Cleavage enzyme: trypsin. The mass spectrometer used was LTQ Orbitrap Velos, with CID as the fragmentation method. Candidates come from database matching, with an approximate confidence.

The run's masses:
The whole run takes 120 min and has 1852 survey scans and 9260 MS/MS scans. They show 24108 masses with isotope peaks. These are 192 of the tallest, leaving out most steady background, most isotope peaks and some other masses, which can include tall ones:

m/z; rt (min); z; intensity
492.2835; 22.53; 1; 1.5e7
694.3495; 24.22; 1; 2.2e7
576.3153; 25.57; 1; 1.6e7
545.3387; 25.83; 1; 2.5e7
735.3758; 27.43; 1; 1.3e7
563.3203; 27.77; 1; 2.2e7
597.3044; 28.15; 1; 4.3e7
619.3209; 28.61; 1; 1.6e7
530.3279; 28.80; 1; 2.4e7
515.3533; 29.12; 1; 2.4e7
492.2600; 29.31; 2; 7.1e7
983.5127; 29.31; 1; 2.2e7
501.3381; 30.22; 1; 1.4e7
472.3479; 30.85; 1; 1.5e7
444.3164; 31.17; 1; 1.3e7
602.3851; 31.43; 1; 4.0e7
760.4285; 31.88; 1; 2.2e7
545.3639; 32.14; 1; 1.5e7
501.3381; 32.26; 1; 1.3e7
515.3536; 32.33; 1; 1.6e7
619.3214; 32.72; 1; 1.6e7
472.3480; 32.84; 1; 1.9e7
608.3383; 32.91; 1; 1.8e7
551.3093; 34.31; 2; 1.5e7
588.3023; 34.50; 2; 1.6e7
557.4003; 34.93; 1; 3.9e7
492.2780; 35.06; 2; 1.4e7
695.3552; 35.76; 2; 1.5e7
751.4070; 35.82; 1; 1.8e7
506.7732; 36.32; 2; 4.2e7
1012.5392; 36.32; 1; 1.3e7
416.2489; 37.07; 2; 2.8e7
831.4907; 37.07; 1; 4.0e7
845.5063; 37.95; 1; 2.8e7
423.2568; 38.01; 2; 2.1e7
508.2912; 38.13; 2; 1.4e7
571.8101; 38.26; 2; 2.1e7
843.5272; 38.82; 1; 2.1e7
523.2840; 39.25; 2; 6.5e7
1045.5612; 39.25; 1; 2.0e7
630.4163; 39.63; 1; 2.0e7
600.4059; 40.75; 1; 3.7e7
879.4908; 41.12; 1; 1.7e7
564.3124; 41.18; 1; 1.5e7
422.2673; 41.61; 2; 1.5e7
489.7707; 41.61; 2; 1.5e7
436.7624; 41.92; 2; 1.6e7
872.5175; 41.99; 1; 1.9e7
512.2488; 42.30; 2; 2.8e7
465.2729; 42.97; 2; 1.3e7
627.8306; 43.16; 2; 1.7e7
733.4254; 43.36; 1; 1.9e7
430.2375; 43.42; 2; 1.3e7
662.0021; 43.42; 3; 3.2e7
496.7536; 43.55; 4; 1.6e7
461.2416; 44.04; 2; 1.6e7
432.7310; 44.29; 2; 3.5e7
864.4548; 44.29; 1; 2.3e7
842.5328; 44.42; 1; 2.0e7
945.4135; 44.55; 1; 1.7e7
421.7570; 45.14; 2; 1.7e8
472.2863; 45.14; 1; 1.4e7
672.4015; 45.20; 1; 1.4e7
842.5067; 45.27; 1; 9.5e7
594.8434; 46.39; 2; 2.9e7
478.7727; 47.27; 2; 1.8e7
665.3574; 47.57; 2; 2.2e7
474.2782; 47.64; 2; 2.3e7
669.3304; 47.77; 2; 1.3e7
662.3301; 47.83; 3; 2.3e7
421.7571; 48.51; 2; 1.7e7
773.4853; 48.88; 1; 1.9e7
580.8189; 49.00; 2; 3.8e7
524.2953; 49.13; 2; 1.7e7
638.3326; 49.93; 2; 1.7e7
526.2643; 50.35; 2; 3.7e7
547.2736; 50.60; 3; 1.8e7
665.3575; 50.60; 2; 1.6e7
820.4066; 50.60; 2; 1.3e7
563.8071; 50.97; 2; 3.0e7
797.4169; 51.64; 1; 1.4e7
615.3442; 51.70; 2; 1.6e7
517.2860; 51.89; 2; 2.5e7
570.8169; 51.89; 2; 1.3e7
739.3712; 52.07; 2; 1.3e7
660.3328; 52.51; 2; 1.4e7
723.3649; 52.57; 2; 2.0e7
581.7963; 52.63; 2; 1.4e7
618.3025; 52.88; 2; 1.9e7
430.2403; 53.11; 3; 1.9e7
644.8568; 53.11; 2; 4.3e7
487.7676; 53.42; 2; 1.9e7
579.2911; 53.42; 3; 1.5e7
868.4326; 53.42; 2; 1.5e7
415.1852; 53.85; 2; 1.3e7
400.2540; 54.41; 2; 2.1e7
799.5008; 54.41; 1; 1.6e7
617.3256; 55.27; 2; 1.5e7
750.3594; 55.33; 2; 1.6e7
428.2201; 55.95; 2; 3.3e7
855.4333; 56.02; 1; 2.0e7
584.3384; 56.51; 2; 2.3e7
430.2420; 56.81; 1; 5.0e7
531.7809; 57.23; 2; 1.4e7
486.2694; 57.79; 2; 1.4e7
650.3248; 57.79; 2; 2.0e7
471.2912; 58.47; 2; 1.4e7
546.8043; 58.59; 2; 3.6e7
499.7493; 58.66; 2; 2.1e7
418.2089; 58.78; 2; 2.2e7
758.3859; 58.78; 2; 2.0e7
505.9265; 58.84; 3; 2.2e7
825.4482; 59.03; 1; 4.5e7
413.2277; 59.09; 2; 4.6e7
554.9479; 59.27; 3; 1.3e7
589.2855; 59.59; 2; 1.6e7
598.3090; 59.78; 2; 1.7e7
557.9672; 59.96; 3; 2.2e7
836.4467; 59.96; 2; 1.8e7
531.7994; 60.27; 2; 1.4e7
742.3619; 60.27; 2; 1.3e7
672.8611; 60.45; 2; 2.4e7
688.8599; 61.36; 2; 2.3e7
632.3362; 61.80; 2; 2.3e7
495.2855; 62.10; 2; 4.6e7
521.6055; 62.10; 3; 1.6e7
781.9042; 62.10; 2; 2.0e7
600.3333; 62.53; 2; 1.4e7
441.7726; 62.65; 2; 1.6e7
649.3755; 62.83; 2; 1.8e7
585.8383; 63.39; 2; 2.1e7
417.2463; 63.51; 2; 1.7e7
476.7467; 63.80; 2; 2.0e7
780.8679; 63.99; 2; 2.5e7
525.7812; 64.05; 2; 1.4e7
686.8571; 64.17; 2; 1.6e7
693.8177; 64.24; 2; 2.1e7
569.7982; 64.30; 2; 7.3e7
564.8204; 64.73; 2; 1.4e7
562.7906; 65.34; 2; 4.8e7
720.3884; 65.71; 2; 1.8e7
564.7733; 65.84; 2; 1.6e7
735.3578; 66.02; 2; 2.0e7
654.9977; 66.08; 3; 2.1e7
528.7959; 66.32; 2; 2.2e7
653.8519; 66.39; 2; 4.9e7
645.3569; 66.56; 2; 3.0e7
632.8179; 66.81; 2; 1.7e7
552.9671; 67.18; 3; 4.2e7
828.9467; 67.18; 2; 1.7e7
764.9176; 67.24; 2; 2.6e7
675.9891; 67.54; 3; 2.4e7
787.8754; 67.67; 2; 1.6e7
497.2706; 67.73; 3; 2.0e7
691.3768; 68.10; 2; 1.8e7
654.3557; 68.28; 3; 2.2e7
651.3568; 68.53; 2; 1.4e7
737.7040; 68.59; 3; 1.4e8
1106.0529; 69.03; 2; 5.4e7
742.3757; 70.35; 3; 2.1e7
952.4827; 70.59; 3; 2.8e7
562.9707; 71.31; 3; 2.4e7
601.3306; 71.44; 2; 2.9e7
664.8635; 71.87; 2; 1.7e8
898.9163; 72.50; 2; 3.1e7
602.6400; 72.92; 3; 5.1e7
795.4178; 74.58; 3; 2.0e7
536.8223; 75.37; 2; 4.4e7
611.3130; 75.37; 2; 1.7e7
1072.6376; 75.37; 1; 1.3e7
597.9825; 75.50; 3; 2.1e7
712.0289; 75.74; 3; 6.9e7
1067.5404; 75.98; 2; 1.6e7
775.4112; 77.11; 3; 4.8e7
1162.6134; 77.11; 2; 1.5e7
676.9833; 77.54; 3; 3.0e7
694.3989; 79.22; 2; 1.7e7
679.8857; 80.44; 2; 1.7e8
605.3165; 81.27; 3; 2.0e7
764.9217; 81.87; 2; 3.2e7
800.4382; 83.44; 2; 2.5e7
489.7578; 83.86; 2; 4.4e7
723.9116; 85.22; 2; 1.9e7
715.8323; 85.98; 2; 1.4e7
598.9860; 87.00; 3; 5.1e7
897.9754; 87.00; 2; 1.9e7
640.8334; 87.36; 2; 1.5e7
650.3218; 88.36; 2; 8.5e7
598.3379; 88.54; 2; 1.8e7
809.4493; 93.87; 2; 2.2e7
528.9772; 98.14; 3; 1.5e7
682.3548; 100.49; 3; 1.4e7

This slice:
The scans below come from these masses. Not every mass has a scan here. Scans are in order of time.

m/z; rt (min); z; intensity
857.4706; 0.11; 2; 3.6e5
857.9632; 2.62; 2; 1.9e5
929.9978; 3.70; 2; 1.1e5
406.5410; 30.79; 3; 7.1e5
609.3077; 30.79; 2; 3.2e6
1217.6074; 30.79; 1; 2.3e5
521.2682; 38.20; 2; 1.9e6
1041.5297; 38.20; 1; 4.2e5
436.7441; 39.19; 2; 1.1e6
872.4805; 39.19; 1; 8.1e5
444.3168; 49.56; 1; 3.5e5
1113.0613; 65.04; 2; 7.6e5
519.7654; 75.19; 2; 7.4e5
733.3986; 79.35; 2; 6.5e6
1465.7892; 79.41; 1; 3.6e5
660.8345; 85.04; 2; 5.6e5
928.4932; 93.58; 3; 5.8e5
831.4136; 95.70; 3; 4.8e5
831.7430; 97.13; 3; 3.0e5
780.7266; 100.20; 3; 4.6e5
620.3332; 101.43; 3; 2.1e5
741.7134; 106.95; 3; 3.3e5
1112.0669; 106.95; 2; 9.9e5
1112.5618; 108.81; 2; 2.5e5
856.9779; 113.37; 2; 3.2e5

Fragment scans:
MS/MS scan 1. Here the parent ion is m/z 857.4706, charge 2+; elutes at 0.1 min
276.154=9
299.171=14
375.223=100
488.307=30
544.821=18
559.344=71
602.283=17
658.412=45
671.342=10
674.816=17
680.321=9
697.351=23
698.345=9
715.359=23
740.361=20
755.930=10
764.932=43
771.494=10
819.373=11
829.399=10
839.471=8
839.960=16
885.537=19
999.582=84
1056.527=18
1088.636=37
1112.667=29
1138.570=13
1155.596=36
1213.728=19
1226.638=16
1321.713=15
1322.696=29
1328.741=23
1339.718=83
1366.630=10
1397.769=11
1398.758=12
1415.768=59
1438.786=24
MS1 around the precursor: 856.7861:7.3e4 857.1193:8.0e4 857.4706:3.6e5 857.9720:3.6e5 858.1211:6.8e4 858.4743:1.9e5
Best candidate: NALSDTINNIVAIVQ[Deamidated]K
ID confidence: confident
Peak identities:
276.154=9 (y2)
299.171=14 (b3)
375.223=100 (y3)
488.307=30 (y4)
544.821=18 (?)
559.344=71 (y5)
602.283=17 (b6)
658.412=45 (y6)
671.342=10 (?)
674.816=17 (?)
680.321=9 (?)
697.351=23 (b7-H2O)
698.345=9 (?)
715.359=23 (b7)
740.361=20 (?)
755.930=10 (y14-H2O++)
764.932=43 (y14++)
771.494=10 (y7)
819.373=11 (?)
829.399=10 (b8)
839.471=8 (?)
839.960=16 (?)
885.537=19 (y8)
999.582=84 (y9)
1056.527=18 (b10)
1088.636=37 (?)
1112.667=29 (y10)
1138.570=13 (b11-NH3)
1155.596=36 (b11)
1213.728=19 (?)
1226.638=16 (b12)
1321.713=15 (b13-H2O)
1322.696=29 (b13-NH3)
1328.741=23 (y12)
1339.718=83 (b13)
1366.630=10 (?)
1397.769=11 (y13-H2O)
1398.758=12 (y13-NH3)
1415.768=59 (y13)
1438.786=24 (b14)

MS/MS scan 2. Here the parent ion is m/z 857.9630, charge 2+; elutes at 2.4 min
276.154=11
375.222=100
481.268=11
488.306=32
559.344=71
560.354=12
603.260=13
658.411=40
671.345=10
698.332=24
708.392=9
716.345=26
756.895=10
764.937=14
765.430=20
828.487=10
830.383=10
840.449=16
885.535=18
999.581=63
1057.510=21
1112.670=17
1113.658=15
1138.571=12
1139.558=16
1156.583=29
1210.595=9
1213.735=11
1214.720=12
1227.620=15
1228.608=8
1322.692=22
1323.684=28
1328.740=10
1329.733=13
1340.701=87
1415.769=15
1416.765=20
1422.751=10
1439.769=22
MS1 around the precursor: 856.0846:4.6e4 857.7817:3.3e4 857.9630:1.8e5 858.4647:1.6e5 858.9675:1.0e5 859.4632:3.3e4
Compared with scan 1, the neutral mass is about 0.98 Da heavier. Shared peaks include scan 1's y5, y6, y8, y9, y10, y12, y13 and y14++. Moved by the same mass: scan 1's b6 to 603.260, b7 to 716.345, b8 to 830.383, b10 to 1057.510, b11 to 1156.583.
Best candidate: N[Deamidated]ALSDTINNIVAIVQ[Deamidated]K
ID confidence: confident
Peak identities:
276.154=11 (y2)
375.222=100 (y3)
481.268=11 (?)
488.306=32 (y4)
559.344=71 (y5)
560.354=12 (?)
603.260=13 (b6)
658.411=40 (y6)
671.345=10 (?)
698.332=24 (b7-H2O)
708.392=9 (y13++)
716.345=26 (b7)
756.895=10 (?)
764.937=14 (y14++)
765.430=20 (?)
828.487=10 (?)
830.383=10 (b8)
840.449=16 (?)
885.535=18 (y8)
999.581=63 (y9)
1057.510=21 (b10)
1112.670=17 (y10)
1113.658=15 (?)
1138.571=12 (b11-H2O)
1139.558=16 (b11-NH3)
1156.583=29 (b11)
1210.595=9 (b12-NH3)
1213.735=11 (?)
1214.720=12 (?)
1227.620=15 (b12)
1228.608=8 (?)
1322.692=22 (b13-H2O)
1323.684=28 (b13-NH3)
1328.740=10 (y12)
1329.733=13 (y12 isotope)
1340.701=87 (b13)
1415.769=15 (y13)
1416.765=20 (y13 isotope)
1422.751=10 (b14-NH3)
1439.769=22 (b14)

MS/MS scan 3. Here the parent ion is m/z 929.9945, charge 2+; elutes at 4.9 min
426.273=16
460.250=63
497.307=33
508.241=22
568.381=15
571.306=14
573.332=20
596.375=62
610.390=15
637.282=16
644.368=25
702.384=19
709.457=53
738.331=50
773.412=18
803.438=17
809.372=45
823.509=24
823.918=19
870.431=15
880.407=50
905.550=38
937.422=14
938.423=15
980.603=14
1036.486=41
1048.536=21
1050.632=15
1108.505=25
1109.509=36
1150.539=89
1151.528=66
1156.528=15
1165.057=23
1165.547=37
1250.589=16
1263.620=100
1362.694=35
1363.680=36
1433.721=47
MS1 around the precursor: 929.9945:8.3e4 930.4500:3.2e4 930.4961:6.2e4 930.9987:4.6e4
Best candidate: IVGGVAVINVGAATETEMK
ID confidence: confident
Peak identities:
426.273=16 (b5)
460.250=63 (?)
497.307=33 (b6)
508.241=22 (y4)
568.381=15 (a7)
571.306=14 (?)
573.332=20 (?)
596.375=62 (b7)
610.390=15 (?)
637.282=16 (y5)
644.368=25 (?)
702.384=19 (?)
709.457=53 (b8)
738.331=50 (y6)
773.412=18 (?)
803.438=17 (?)
809.372=45 (y7)
823.509=24 (b9)
823.918=19 (y17++)
870.431=15 (?)
880.407=50 (y8)
905.550=38 (b10-NH3)
937.422=14 (y9)
938.423=15 (y9 isotope)
980.603=14 (?)
1036.486=41 (y10)
1048.536=21 (?)
1050.632=15 (b12)
1108.505=25 (?)
1109.509=36 (?)
1150.539=89 (y11)
1151.528=66 (?)
1156.528=15 (?)
1165.057=23 (?)
1165.547=37 (?)
1250.589=16 (?)
1263.620=100 (y12)
1362.694=35 (y13)
1363.680=36 (?)
1433.721=47 (y14)

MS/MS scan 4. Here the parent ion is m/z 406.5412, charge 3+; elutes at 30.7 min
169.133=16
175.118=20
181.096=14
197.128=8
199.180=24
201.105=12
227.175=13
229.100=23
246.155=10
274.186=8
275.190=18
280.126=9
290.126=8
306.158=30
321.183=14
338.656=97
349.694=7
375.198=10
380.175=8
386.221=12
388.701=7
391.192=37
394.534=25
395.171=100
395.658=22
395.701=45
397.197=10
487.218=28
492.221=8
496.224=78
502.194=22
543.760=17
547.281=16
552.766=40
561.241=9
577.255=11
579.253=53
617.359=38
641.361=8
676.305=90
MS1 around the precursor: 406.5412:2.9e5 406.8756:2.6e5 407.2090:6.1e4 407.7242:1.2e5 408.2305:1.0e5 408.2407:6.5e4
Best candidate: LLREEGETDR
ID confidence: confident
Peak identities:
169.133=16 (?)
175.118=20 (y1)
181.096=14 (?)
197.128=8 (?)
199.180=24 (a2)
201.105=12 (?)
227.175=13 (b2)
229.100=23 (?)
246.155=10 (?)
274.186=8 (?)
275.190=18 (?)
280.126=9 (y5-H2O++)
290.126=8 (?)
306.158=30 (?)
321.183=14 (b5++)
338.656=97 (?)
349.694=7 (b6++)
375.198=10 (?)
380.175=8 (?)
386.221=12 (?)
388.701=7 (?)
391.192=37 (y3)
394.534=25 (?)
395.171=100 (?)
395.658=22 (?)
395.701=45 (?)
397.197=10 (?)
487.218=28 (y8-H2O++)
492.221=8 (?)
496.224=78 (y8++)
502.194=22 (?)
543.760=17 (y9-H2O++)
547.281=16 (?)
552.766=40 (y9++)
561.241=9 (?)
577.255=11 (y5)
579.253=53 (?)
617.359=38 (?)
641.361=8 (b5)
676.305=90 (?)

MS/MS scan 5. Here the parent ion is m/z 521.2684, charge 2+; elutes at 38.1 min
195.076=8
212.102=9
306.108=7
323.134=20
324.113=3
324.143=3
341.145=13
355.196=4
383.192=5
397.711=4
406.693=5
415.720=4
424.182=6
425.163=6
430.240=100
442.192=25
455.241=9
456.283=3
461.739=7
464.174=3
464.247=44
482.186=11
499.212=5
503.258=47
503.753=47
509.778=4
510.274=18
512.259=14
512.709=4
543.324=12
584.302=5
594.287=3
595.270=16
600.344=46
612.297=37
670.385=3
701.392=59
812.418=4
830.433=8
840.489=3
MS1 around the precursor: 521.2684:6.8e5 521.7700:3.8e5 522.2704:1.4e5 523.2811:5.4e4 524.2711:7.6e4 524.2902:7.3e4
Best candidate: NPQ[Deamidated]TGLPTGR
ID confidence: confident
Peak identities:
195.076=8 (b2-NH3)
212.102=9 (b2)
306.108=7 (?)
323.134=20 (b3-H2O)
324.113=3 (?)
324.143=3 (?)
341.145=13 (b3)
355.196=4 (?)
383.192=5 (?)
397.711=4 (?)
406.693=5 (?)
415.720=4 (y8++)
424.182=6 (b4-H2O)
425.163=6 (b4-NH3)
430.240=100 (y4)
442.192=25 (b4)
455.241=9 (y9-H2O++)
456.283=3 (?)
461.739=7 (?)
464.174=3 (?)
464.247=44 (y9++)
482.186=11 (b5-NH3)
499.212=5 (b5)
503.258=47 (?)
503.753=47 (?)
509.778=4 (?)
510.274=18 (?)
512.259=14 (parent-H2O++)
512.709=4 (?)
543.324=12 (y5)
584.302=5 (a6)
594.287=3 (b6-H2O)
595.270=16 (b6-NH3)
600.344=46 (y6)
612.297=37 (b6)
670.385=3 (?)
701.392=59 (y7)
812.418=4 (y8-H2O)
830.433=8 (y8)
840.489=3 (?)

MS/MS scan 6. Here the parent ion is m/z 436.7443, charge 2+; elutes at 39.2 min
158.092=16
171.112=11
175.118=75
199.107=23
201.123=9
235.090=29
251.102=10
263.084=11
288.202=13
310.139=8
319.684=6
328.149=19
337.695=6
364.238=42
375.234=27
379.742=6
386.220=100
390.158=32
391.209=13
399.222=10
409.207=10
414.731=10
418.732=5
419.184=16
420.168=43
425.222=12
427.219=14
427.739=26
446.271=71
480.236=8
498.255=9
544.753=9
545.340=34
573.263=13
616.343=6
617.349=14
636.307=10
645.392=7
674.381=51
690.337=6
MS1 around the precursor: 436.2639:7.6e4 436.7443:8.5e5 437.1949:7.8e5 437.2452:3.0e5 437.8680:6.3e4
Best candidate: TPEVASIR
ID confidence: confident
Peak identities:
158.092=16 (y1-NH3)
171.112=11 (a2)
175.118=75 (y1)
199.107=23 (b2)
201.123=9 (int(SI))
235.090=29 (?)
251.102=10 (?)
263.084=11 (?)
288.202=13 (y2)
310.139=8 (b3-H2O)
319.684=6 (?)
328.149=19 (b3)
337.695=6 (y6++)
364.238=42 (?)
375.234=27 (y3)
379.742=6 (?)
386.220=100 (y7++)
390.158=32 (?)
391.209=13 (?)
399.222=10 (a4)
409.207=10 (b4-H2O)
414.731=10 (?)
418.732=5 (?)
419.184=16 (?)
420.168=43 (?)
425.222=12 (?)
427.219=14 (b4)
427.739=26 (parent-H2O++)
446.271=71 (y4)
480.236=8 (?)
498.255=9 (b5)
544.753=9 (?)
545.340=34 (y5)
573.263=13 (?)
616.343=6 (?)
617.349=14 (?)
636.307=10 (?)
645.392=7 (?)
674.381=51 (y6)
690.337=6 (?)

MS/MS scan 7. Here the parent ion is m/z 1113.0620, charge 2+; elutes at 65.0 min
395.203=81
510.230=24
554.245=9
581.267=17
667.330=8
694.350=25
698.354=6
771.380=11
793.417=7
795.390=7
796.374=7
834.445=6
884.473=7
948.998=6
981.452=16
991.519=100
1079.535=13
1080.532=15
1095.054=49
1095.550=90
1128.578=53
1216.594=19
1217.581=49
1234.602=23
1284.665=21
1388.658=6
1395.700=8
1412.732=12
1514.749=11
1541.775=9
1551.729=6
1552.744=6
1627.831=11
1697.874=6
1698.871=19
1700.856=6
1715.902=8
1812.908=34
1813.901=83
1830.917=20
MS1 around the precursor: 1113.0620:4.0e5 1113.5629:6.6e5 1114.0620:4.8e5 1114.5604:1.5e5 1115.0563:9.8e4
Best candidate: QAEELLEQGVHPTVIAN[Deamidated]GYR
ID confidence: confident
Peak identities:
395.203=81 (y3)
510.230=24 (y4)
554.245=9 (b5-NH3)
581.267=17 (y5)
667.330=8 (b6-NH3)
694.350=25 (y6)
698.354=6 (y13-NH3++)
771.380=11 (y14++)
793.417=7 (y7)
795.390=7 (b7-H2O)
796.374=7 (b7-NH3)
834.445=6 (?)
884.473=7 (y16++)
948.998=6 (y17++)
981.452=16 (b9-NH3)
991.519=100 (y9)
1079.535=13 (b10-H2O)
1080.532=15 (b10-H2O isotope)
1095.054=49 (?)
1095.550=90 (?)
1128.578=53 (y10)
1216.594=19 (b11-H2O)
1217.581=49 (b11-NH3)
1234.602=23 (b11)
1284.665=21 (y12)
1388.658=6 (?)
1395.700=8 (y13-NH3)
1412.732=12 (y13)
1514.749=11 (b14-NH3)
1541.775=9 (y14)
1551.729=6 (?)
1552.744=6 (?)
1627.831=11 (b15-NH3)
1697.874=6 (b16-H2O)
1698.871=19 (b16-NH3)
1700.856=6 (?)
1715.902=8 (b16)
1812.908=34 (b17-H2O)
1813.901=83 (b17-NH3)
1830.917=20 (b17)

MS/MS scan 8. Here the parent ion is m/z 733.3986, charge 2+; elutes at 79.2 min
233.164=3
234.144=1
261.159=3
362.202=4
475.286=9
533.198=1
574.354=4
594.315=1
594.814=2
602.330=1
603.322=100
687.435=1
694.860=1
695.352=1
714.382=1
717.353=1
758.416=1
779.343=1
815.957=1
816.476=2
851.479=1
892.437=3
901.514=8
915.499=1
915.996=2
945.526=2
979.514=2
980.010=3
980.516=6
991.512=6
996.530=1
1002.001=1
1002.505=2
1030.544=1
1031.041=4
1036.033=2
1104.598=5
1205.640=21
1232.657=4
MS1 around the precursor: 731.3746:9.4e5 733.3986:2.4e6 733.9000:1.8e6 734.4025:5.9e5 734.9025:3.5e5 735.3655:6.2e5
Best candidate: FLPYEEIVLQSK
ID confidence: confident
Peak identities:
233.164=3 (a2)
234.144=1 (y2)
261.159=3 (b2)
362.202=4 (y3)
475.286=9 (y4)
533.198=1 (?)
574.354=4 (y5)
594.315=1 (y10-H2O++)
594.814=2 (y10-NH3++)
602.330=1 (?)
603.322=100 (y10++)
687.435=1 (y6)
694.860=1 (?)
695.352=1 (?)
714.382=1 (?)
717.353=1 (?)
758.416=1 (?)
779.343=1 (?)
815.957=1 (?)
816.476=2 (y7)
851.479=1 (?)
892.437=3 (b7)
901.514=8 (?)
915.499=1 (?)
915.996=2 (?)
945.526=2 (y8)
979.514=2 (?)
980.010=3 (?)
980.516=6 (?)
991.512=6 (b8)
996.530=1 (?)
1002.001=1 (?)
1002.505=2 (?)
1030.544=1 (?)
1031.041=4 (?)
1036.033=2 (?)
1104.598=5 (b9)
1205.640=21 (y10)
1232.657=4 (b10)

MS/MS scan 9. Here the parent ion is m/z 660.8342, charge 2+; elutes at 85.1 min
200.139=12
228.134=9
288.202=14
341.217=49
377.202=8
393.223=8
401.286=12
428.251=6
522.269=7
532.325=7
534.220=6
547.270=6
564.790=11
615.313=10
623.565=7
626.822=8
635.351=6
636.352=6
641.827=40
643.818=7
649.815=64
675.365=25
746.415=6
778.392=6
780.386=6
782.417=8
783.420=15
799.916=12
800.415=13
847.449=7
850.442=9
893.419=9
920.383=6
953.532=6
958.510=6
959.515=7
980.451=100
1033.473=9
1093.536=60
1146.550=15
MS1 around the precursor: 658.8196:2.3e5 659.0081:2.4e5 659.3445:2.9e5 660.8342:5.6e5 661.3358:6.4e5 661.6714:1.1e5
Best candidate: NLISDDMMLIR
ID confidence: confident
Peak identities:
200.139=12 (a2)
228.134=9 (b2)
288.202=14 (y2)
341.217=49 (b3)
377.202=8 (?)
393.223=8 (?)
401.286=12 (y3)
428.251=6 (b4)
522.269=7 (?)
532.325=7 (y4)
534.220=6 (?)
547.270=6 (y9++)
564.790=11 (?)
615.313=10 (?)
623.565=7 (?)
626.822=8 (?)
635.351=6 (?)
636.352=6 (?)
641.827=40 (?)
643.818=7 (?)
649.815=64 (?)
675.365=25 (?)
746.415=6 (?)
778.392=6 (y6)
780.386=6 (?)
782.417=8 (?)
783.420=15 (?)
799.916=12 (?)
800.415=13 (?)
847.449=7 (?)
850.442=9 (?)
893.419=9 (y7)
920.383=6 (b8)
953.532=6 (?)
958.510=6 (?)
959.515=7 (?)
980.451=100 (y8)
1033.473=9 (b9)
1093.536=60 (y9)
1146.550=15 (b10)

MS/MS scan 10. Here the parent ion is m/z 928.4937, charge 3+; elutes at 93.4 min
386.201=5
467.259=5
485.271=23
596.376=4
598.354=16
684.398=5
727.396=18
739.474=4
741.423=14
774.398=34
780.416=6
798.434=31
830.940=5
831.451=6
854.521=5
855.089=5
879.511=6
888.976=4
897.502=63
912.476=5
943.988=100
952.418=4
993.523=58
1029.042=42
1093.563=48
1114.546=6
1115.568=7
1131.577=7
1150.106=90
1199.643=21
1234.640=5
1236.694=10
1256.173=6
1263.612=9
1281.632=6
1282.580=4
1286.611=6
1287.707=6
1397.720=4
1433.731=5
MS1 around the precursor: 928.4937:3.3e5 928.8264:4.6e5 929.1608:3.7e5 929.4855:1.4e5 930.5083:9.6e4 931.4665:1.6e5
Best candidate: GSQLVIEAVPEIPELKEEVFNSVEK
ID confidence: fairly confident
Peak identities:
386.201=5 (b4)
467.259=5 (b5-H2O)
485.271=23 (b5)
596.376=4 (?)
598.354=16 (b6)
684.398=5 (?)
727.396=18 (b7)
739.474=4 (?)
741.423=14 (?)
774.398=34 (y13++)
780.416=6 (b8-H2O)
798.434=31 (b8)
830.940=5 (y14++)
831.451=6 (?)
854.521=5 (?)
855.089=5 (?)
879.511=6 (?)
888.976=4 (?)
897.502=63 (b9)
912.476=5 (?)
943.988=100 (y16++)
952.418=4 (?)
993.523=58 (y17++)
1029.042=42 (y18++)
1093.563=48 (y19++)
1114.546=6 (?)
1115.568=7 (?)
1131.577=7 (?)
1150.106=90 (y20++)
1199.643=21 (y21++)
1234.640=5 (?)
1236.694=10 (?)
1256.173=6 (y22++)
1263.612=9 (?)
1281.632=6 (?)
1282.580=4 (?)
1286.611=6 (?)
1287.707=6 (?)
1397.720=4 (?)
1433.731=5 (?)

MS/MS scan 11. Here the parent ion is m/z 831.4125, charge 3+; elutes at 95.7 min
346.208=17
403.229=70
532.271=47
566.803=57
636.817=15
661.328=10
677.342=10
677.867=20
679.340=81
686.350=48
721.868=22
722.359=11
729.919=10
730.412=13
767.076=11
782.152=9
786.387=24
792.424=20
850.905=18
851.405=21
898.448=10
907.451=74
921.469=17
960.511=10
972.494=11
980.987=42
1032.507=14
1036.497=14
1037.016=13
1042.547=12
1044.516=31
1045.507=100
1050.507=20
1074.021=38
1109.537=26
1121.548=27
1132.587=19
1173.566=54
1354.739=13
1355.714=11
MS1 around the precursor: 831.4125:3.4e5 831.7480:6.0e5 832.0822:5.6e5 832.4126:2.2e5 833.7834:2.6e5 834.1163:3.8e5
Best candidate: EMLRESGLDLQVAEELFEGAQK
ID confidence: confident
Peak identities:
346.208=17 (y3)
403.229=70 (y4)
532.271=47 (y5)
566.803=57 (?)
636.817=15 (b11++)
661.328=10 (y6-H2O)
677.342=10 (b12-H2O++)
677.867=20 (?)
679.340=81 (y6)
686.350=48 (b12++)
721.868=22 (b13++)
722.359=11 (?)
729.919=10 (?)
730.412=13 (?)
767.076=11 (?)
782.152=9 (?)
786.387=24 (b14++)
792.424=20 (y7)
850.905=18 (b15++)
851.405=21 (b15++ isotope)
898.448=10 (b8-H2O)
907.451=74 (b16++)
921.469=17 (y8)
960.511=10 (?)
972.494=11 (?)
980.987=42 (b17++)
1032.507=14 (y9-H2O)
1036.497=14 (b18-H2O++)
1037.016=13 (?)
1042.547=12 (?)
1044.516=31 (?)
1045.507=100 (b18++)
1050.507=20 (y9)
1074.021=38 (b19++)
1109.537=26 (b20++)
1121.548=27 (y10)
1132.587=19 (?)
1173.566=54 (b21++)
1354.739=13 (?)
1355.714=11 (?)

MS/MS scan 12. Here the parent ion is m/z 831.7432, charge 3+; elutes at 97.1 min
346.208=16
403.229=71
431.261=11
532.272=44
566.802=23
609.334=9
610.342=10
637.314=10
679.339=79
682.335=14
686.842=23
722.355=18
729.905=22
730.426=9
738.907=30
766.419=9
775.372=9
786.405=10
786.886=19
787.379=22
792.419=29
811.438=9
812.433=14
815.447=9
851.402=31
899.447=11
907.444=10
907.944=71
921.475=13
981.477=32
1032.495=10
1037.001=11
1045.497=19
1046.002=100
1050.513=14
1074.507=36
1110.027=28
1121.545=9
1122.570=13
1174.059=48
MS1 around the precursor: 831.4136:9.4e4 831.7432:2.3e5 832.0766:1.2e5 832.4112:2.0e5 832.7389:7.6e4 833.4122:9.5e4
Relative to scan 11, the neutral mass is about 0.99 Da heavier. Recurring here: scan 11's y3, y4, y5, y6, y7, y9 and y10. Moved by the same mass, divided by the ion's charge: that scan's b11++ to 637.314, b12++ to 686.842, b13++ to 722.355, b14++ to 786.886, b15++ to 851.402.
Best candidate: EMLRESGLDLQ[Deamidated]VAEELFEGAQK
ID confidence: fairly confident
Peak identities:
346.208=16 (y3)
403.229=71 (y4)
431.261=11 (?)
532.272=44 (y5)
566.802=23 (?)
609.334=9 (?)
610.342=10 (?)
637.314=10 (b11++)
679.339=79 (y6)
682.335=14 (?)
686.842=23 (b12++)
722.355=18 (b13++)
729.905=22 (?)
730.426=9 (?)
738.907=30 (?)
766.419=9 (?)
775.372=9 (?)
786.405=10 (?)
786.886=19 (b14++)
787.379=22 (?)
792.419=29 (y7)
811.438=9 (?)
812.433=14 (?)
815.447=9 (?)
851.402=31 (b15++)
899.447=11 (?)
907.444=10 (?)
907.944=71 (b16++)
921.475=13 (?)
981.477=32 (b17++)
1032.495=10 (y9-H2O)
1037.001=11 (b18-H2O++)
1045.497=19 (?)
1046.002=100 (b18++)
1050.513=14 (y9)
1074.507=36 (b19++)
1110.027=28 (b20++)
1121.545=9 (y10)
1122.570=13 (?)
1174.059=48 (b21++)

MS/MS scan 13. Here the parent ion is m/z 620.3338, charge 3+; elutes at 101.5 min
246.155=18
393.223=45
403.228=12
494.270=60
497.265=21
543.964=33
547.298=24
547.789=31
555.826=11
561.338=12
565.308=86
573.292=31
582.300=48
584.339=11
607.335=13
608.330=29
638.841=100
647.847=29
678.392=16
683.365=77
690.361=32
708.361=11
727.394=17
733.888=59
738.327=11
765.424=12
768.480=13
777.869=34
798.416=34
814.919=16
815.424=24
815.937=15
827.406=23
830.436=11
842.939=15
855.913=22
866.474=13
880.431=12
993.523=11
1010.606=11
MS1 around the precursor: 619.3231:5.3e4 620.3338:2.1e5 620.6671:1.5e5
Best candidate: IVGGVAVINVGAATETEMK
ID confidence: tentative
Peak identities:
246.155=18 (?)
393.223=45 (?)
403.228=12 (?)
494.270=60 (?)
497.265=21 (?)
543.964=33 (?)
547.298=24 (?)
547.789=31 (?)
555.826=11 (?)
561.338=12 (?)
565.308=86 (?)
573.292=31 (?)
582.300=48 (?)
584.339=11 (?)
607.335=13 (?)
608.330=29 (?)
638.841=100 (?)
647.847=29 (?)
678.392=16 (?)
683.365=77 (?)
690.361=32 (?)
708.361=11 (y14-H2O++)
727.394=17 (?)
733.888=59 (?)
738.327=11 (y6)
765.424=12 (?)
768.480=13 (?)
777.869=34 (?)
798.416=34 (?)
814.919=16 (y17-H2O++)
815.424=24 (y17-NH3++)
815.937=15 (?)
827.406=23 (?)
830.436=11 (?)
842.939=15 (?)
855.913=22 (?)
866.474=13 (?)
880.431=12 (?)
993.523=11 (?)
1010.606=11 (?)

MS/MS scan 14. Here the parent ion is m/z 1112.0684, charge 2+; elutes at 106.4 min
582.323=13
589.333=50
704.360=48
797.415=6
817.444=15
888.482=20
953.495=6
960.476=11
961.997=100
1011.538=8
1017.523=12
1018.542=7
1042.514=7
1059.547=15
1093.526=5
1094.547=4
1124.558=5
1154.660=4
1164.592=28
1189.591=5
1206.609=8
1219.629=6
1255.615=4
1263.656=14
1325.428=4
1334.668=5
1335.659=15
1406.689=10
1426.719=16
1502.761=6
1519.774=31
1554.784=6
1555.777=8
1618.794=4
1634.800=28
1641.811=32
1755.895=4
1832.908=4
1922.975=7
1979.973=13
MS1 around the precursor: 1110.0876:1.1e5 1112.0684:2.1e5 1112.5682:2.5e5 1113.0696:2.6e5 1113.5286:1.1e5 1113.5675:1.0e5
Best candidate: SNVPAISQYVFEAIDPTFPK
ID confidence: confident
Peak identities:
582.323=13 (b6)
589.333=50 (y5)
704.360=48 (y6)
797.415=6 (b8)
817.444=15 (y7)
888.482=20 (y8)
953.495=6 (?)
960.476=11 (b9)
961.997=100 (y17++)
1011.538=8 (y18++)
1017.523=12 (y9)
1018.542=7 (?)
1042.514=7 (b10-NH3)
1059.547=15 (b10)
1093.526=5 (?)
1094.547=4 (?)
1124.558=5 (?)
1154.660=4 (?)
1164.592=28 (y10)
1189.591=5 (b11-NH3)
1206.609=8 (b11)
1219.629=6 (?)
1255.615=4 (?)
1263.656=14 (y11)
1325.428=4 (?)
1334.668=5 (?)
1335.659=15 (b12)
1406.689=10 (b13)
1426.719=16 (y12)
1502.761=6 (b14-NH3)
1519.774=31 (b14)
1554.784=6 (y13)
1555.777=8 (y13 isotope)
1618.794=4 (?)
1634.800=28 (b15)
1641.811=32 (y14)
1755.895=4 (?)
1832.908=4 (b17)
1922.975=7 (y17)
1979.973=13 (b18)

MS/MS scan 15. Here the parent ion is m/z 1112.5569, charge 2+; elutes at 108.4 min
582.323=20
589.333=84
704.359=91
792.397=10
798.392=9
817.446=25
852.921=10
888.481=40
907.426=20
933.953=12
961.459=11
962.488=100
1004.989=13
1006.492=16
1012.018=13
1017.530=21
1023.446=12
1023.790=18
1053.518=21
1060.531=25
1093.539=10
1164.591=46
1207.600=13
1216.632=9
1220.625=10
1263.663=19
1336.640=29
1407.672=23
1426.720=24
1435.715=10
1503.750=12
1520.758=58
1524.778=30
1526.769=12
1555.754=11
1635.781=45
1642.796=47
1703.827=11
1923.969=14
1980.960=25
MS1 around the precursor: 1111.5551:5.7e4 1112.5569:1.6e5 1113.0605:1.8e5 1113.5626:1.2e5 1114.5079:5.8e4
Relative to scan 14, this peptide measures about 0.98 Da heavier. Shared peaks include scan 14's y5, y6, y7, y8, y9, y10, y11 and y12. Moved by the same mass: scan 14's b8 to 798.392, b9 to 961.459, b10 to 1060.531, b11 to 1207.600, b12 to 1336.640.
Best candidate: SNVPAISQ[Deamidated]YVFEAIDPTFPK
ID confidence: confident
Peak identities:
582.323=20 (b6)
589.333=84 (y5)
704.359=91 (y6)
792.397=10 (?)
798.392=9 (b8)
817.446=25 (y7)
852.921=10 (?)
888.481=40 (y8)
907.426=20 (?)
933.953=12 (?)
961.459=11 (b9)
962.488=100 (y17++)
1004.989=13 (?)
1006.492=16 (?)
1012.018=13 (y18++)
1017.530=21 (y9)
1023.446=12 (?)
1023.790=18 (?)
1053.518=21 (?)
1060.531=25 (b10)
1093.539=10 (?)
1164.591=46 (y10)
1207.600=13 (b11)
1216.632=9 (?)
1220.625=10 (?)
1263.663=19 (y11)
1336.640=29 (b12)
1407.672=23 (b13)
1426.720=24 (y12)
1435.715=10 (?)
1503.750=12 (?)
1520.758=58 (b14)
1524.778=30 (?)
1526.769=12 (?)
1555.754=11 (y13)
1635.781=45 (b15)
1642.796=47 (y14)
1703.827=11 (?)
1923.969=14 (y17)
1980.960=25 (b18)

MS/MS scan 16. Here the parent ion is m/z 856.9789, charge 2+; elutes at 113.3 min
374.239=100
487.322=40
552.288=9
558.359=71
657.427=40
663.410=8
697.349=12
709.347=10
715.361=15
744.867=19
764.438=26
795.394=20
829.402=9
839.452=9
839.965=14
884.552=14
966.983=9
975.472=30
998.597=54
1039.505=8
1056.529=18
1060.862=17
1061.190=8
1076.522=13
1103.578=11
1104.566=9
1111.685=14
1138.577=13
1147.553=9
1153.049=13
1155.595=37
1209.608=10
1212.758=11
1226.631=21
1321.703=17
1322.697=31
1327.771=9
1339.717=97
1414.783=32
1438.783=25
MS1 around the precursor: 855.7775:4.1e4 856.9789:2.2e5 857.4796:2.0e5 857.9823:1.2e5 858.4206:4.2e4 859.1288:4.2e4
Relative to scan 1, the neutral mass is about 0.98 Da lighter. The peaks in common include scan 1's b7, b8, b10, b11, b12, b13 and b14. Shifted by that mass: that scan's y3 to 374.239, y4 to 487.322, y5 to 558.359, y6 to 657.427, y8 to 884.552.
Best candidate: NALSDTINNIVAIVQK
ID confidence: confident
Peak identities:
374.239=100 (y3)
487.322=40 (y4)
552.288=9 (?)
558.359=71 (y5)
657.427=40 (y6)
663.410=8 (?)
697.349=12 (b7-H2O)
709.347=10 (?)
715.361=15 (b7)
744.867=19 (?)
764.438=26 (y14++)
795.394=20 (?)
829.402=9 (b8)
839.452=9 (?)
839.965=14 (?)
884.552=14 (y8)
966.983=9 (?)
975.472=30 (?)
998.597=54 (y9)
1039.505=8 (b10-NH3)
1056.529=18 (b10)
1060.862=17 (?)
1061.190=8 (?)
1076.522=13 (?)
1103.578=11 (?)
1104.566=9 (?)
1111.685=14 (y10)
1138.577=13 (b11-NH3)
1147.553=9 (?)
1153.049=13 (?)
1155.595=37 (b11)
1209.608=10 (b12-NH3)
1212.758=11 (?)
1226.631=21 (b12)
1321.703=17 (b13-H2O)
1322.697=31 (b13-NH3)
1327.771=9 (?)
1339.717=97 (b13)
1414.783=32 (y13)
1438.783=25 (b14)

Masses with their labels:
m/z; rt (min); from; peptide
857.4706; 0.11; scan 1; NALSDTINNIVAIVQ[Deamidated]K
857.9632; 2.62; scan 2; N[Deamidated]ALSDTINNIVAIVQ[Deamidated]K
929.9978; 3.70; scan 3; IVGGVAVINVGAATETEMK
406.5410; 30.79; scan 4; LLREEGETDR
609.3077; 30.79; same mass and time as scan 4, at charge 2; LLREEGETDR
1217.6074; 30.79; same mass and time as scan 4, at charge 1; LLREEGETDR
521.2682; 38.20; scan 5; NPQ[Deamidated]TGLPTGR
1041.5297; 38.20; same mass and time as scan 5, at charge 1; NPQ[Deamidated]TGLPTGR
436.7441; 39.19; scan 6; TPEVASIR
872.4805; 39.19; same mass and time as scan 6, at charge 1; TPEVASIR
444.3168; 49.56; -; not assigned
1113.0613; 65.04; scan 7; QAEELLEQGVHPTVIAN[Deamidated]GYR
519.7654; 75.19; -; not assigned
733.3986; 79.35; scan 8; FLPYEEIVLQSK
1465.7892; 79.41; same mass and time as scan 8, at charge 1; FLPYEEIVLQSK
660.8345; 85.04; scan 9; NLISDDMMLIR
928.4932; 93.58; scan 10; GSQLVIEAVPEIPELKEEVFNSVEK
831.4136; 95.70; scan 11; EMLRESGLDLQVAEELFEGAQK
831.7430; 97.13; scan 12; EMLRESGLDLQ[Deamidated]VAEELFEGAQK
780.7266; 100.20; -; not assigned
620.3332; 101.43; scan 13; IVGGVAVINVGAATETEMK (uncertain)
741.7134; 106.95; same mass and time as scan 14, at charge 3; SNVPAISQYVFEAIDPTFPK
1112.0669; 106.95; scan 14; SNVPAISQYVFEAIDPTFPK
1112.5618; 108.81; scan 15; SNVPAISQ[Deamidated]YVFEAIDPTFPK
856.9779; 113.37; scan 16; NALSDTINNIVAIVQK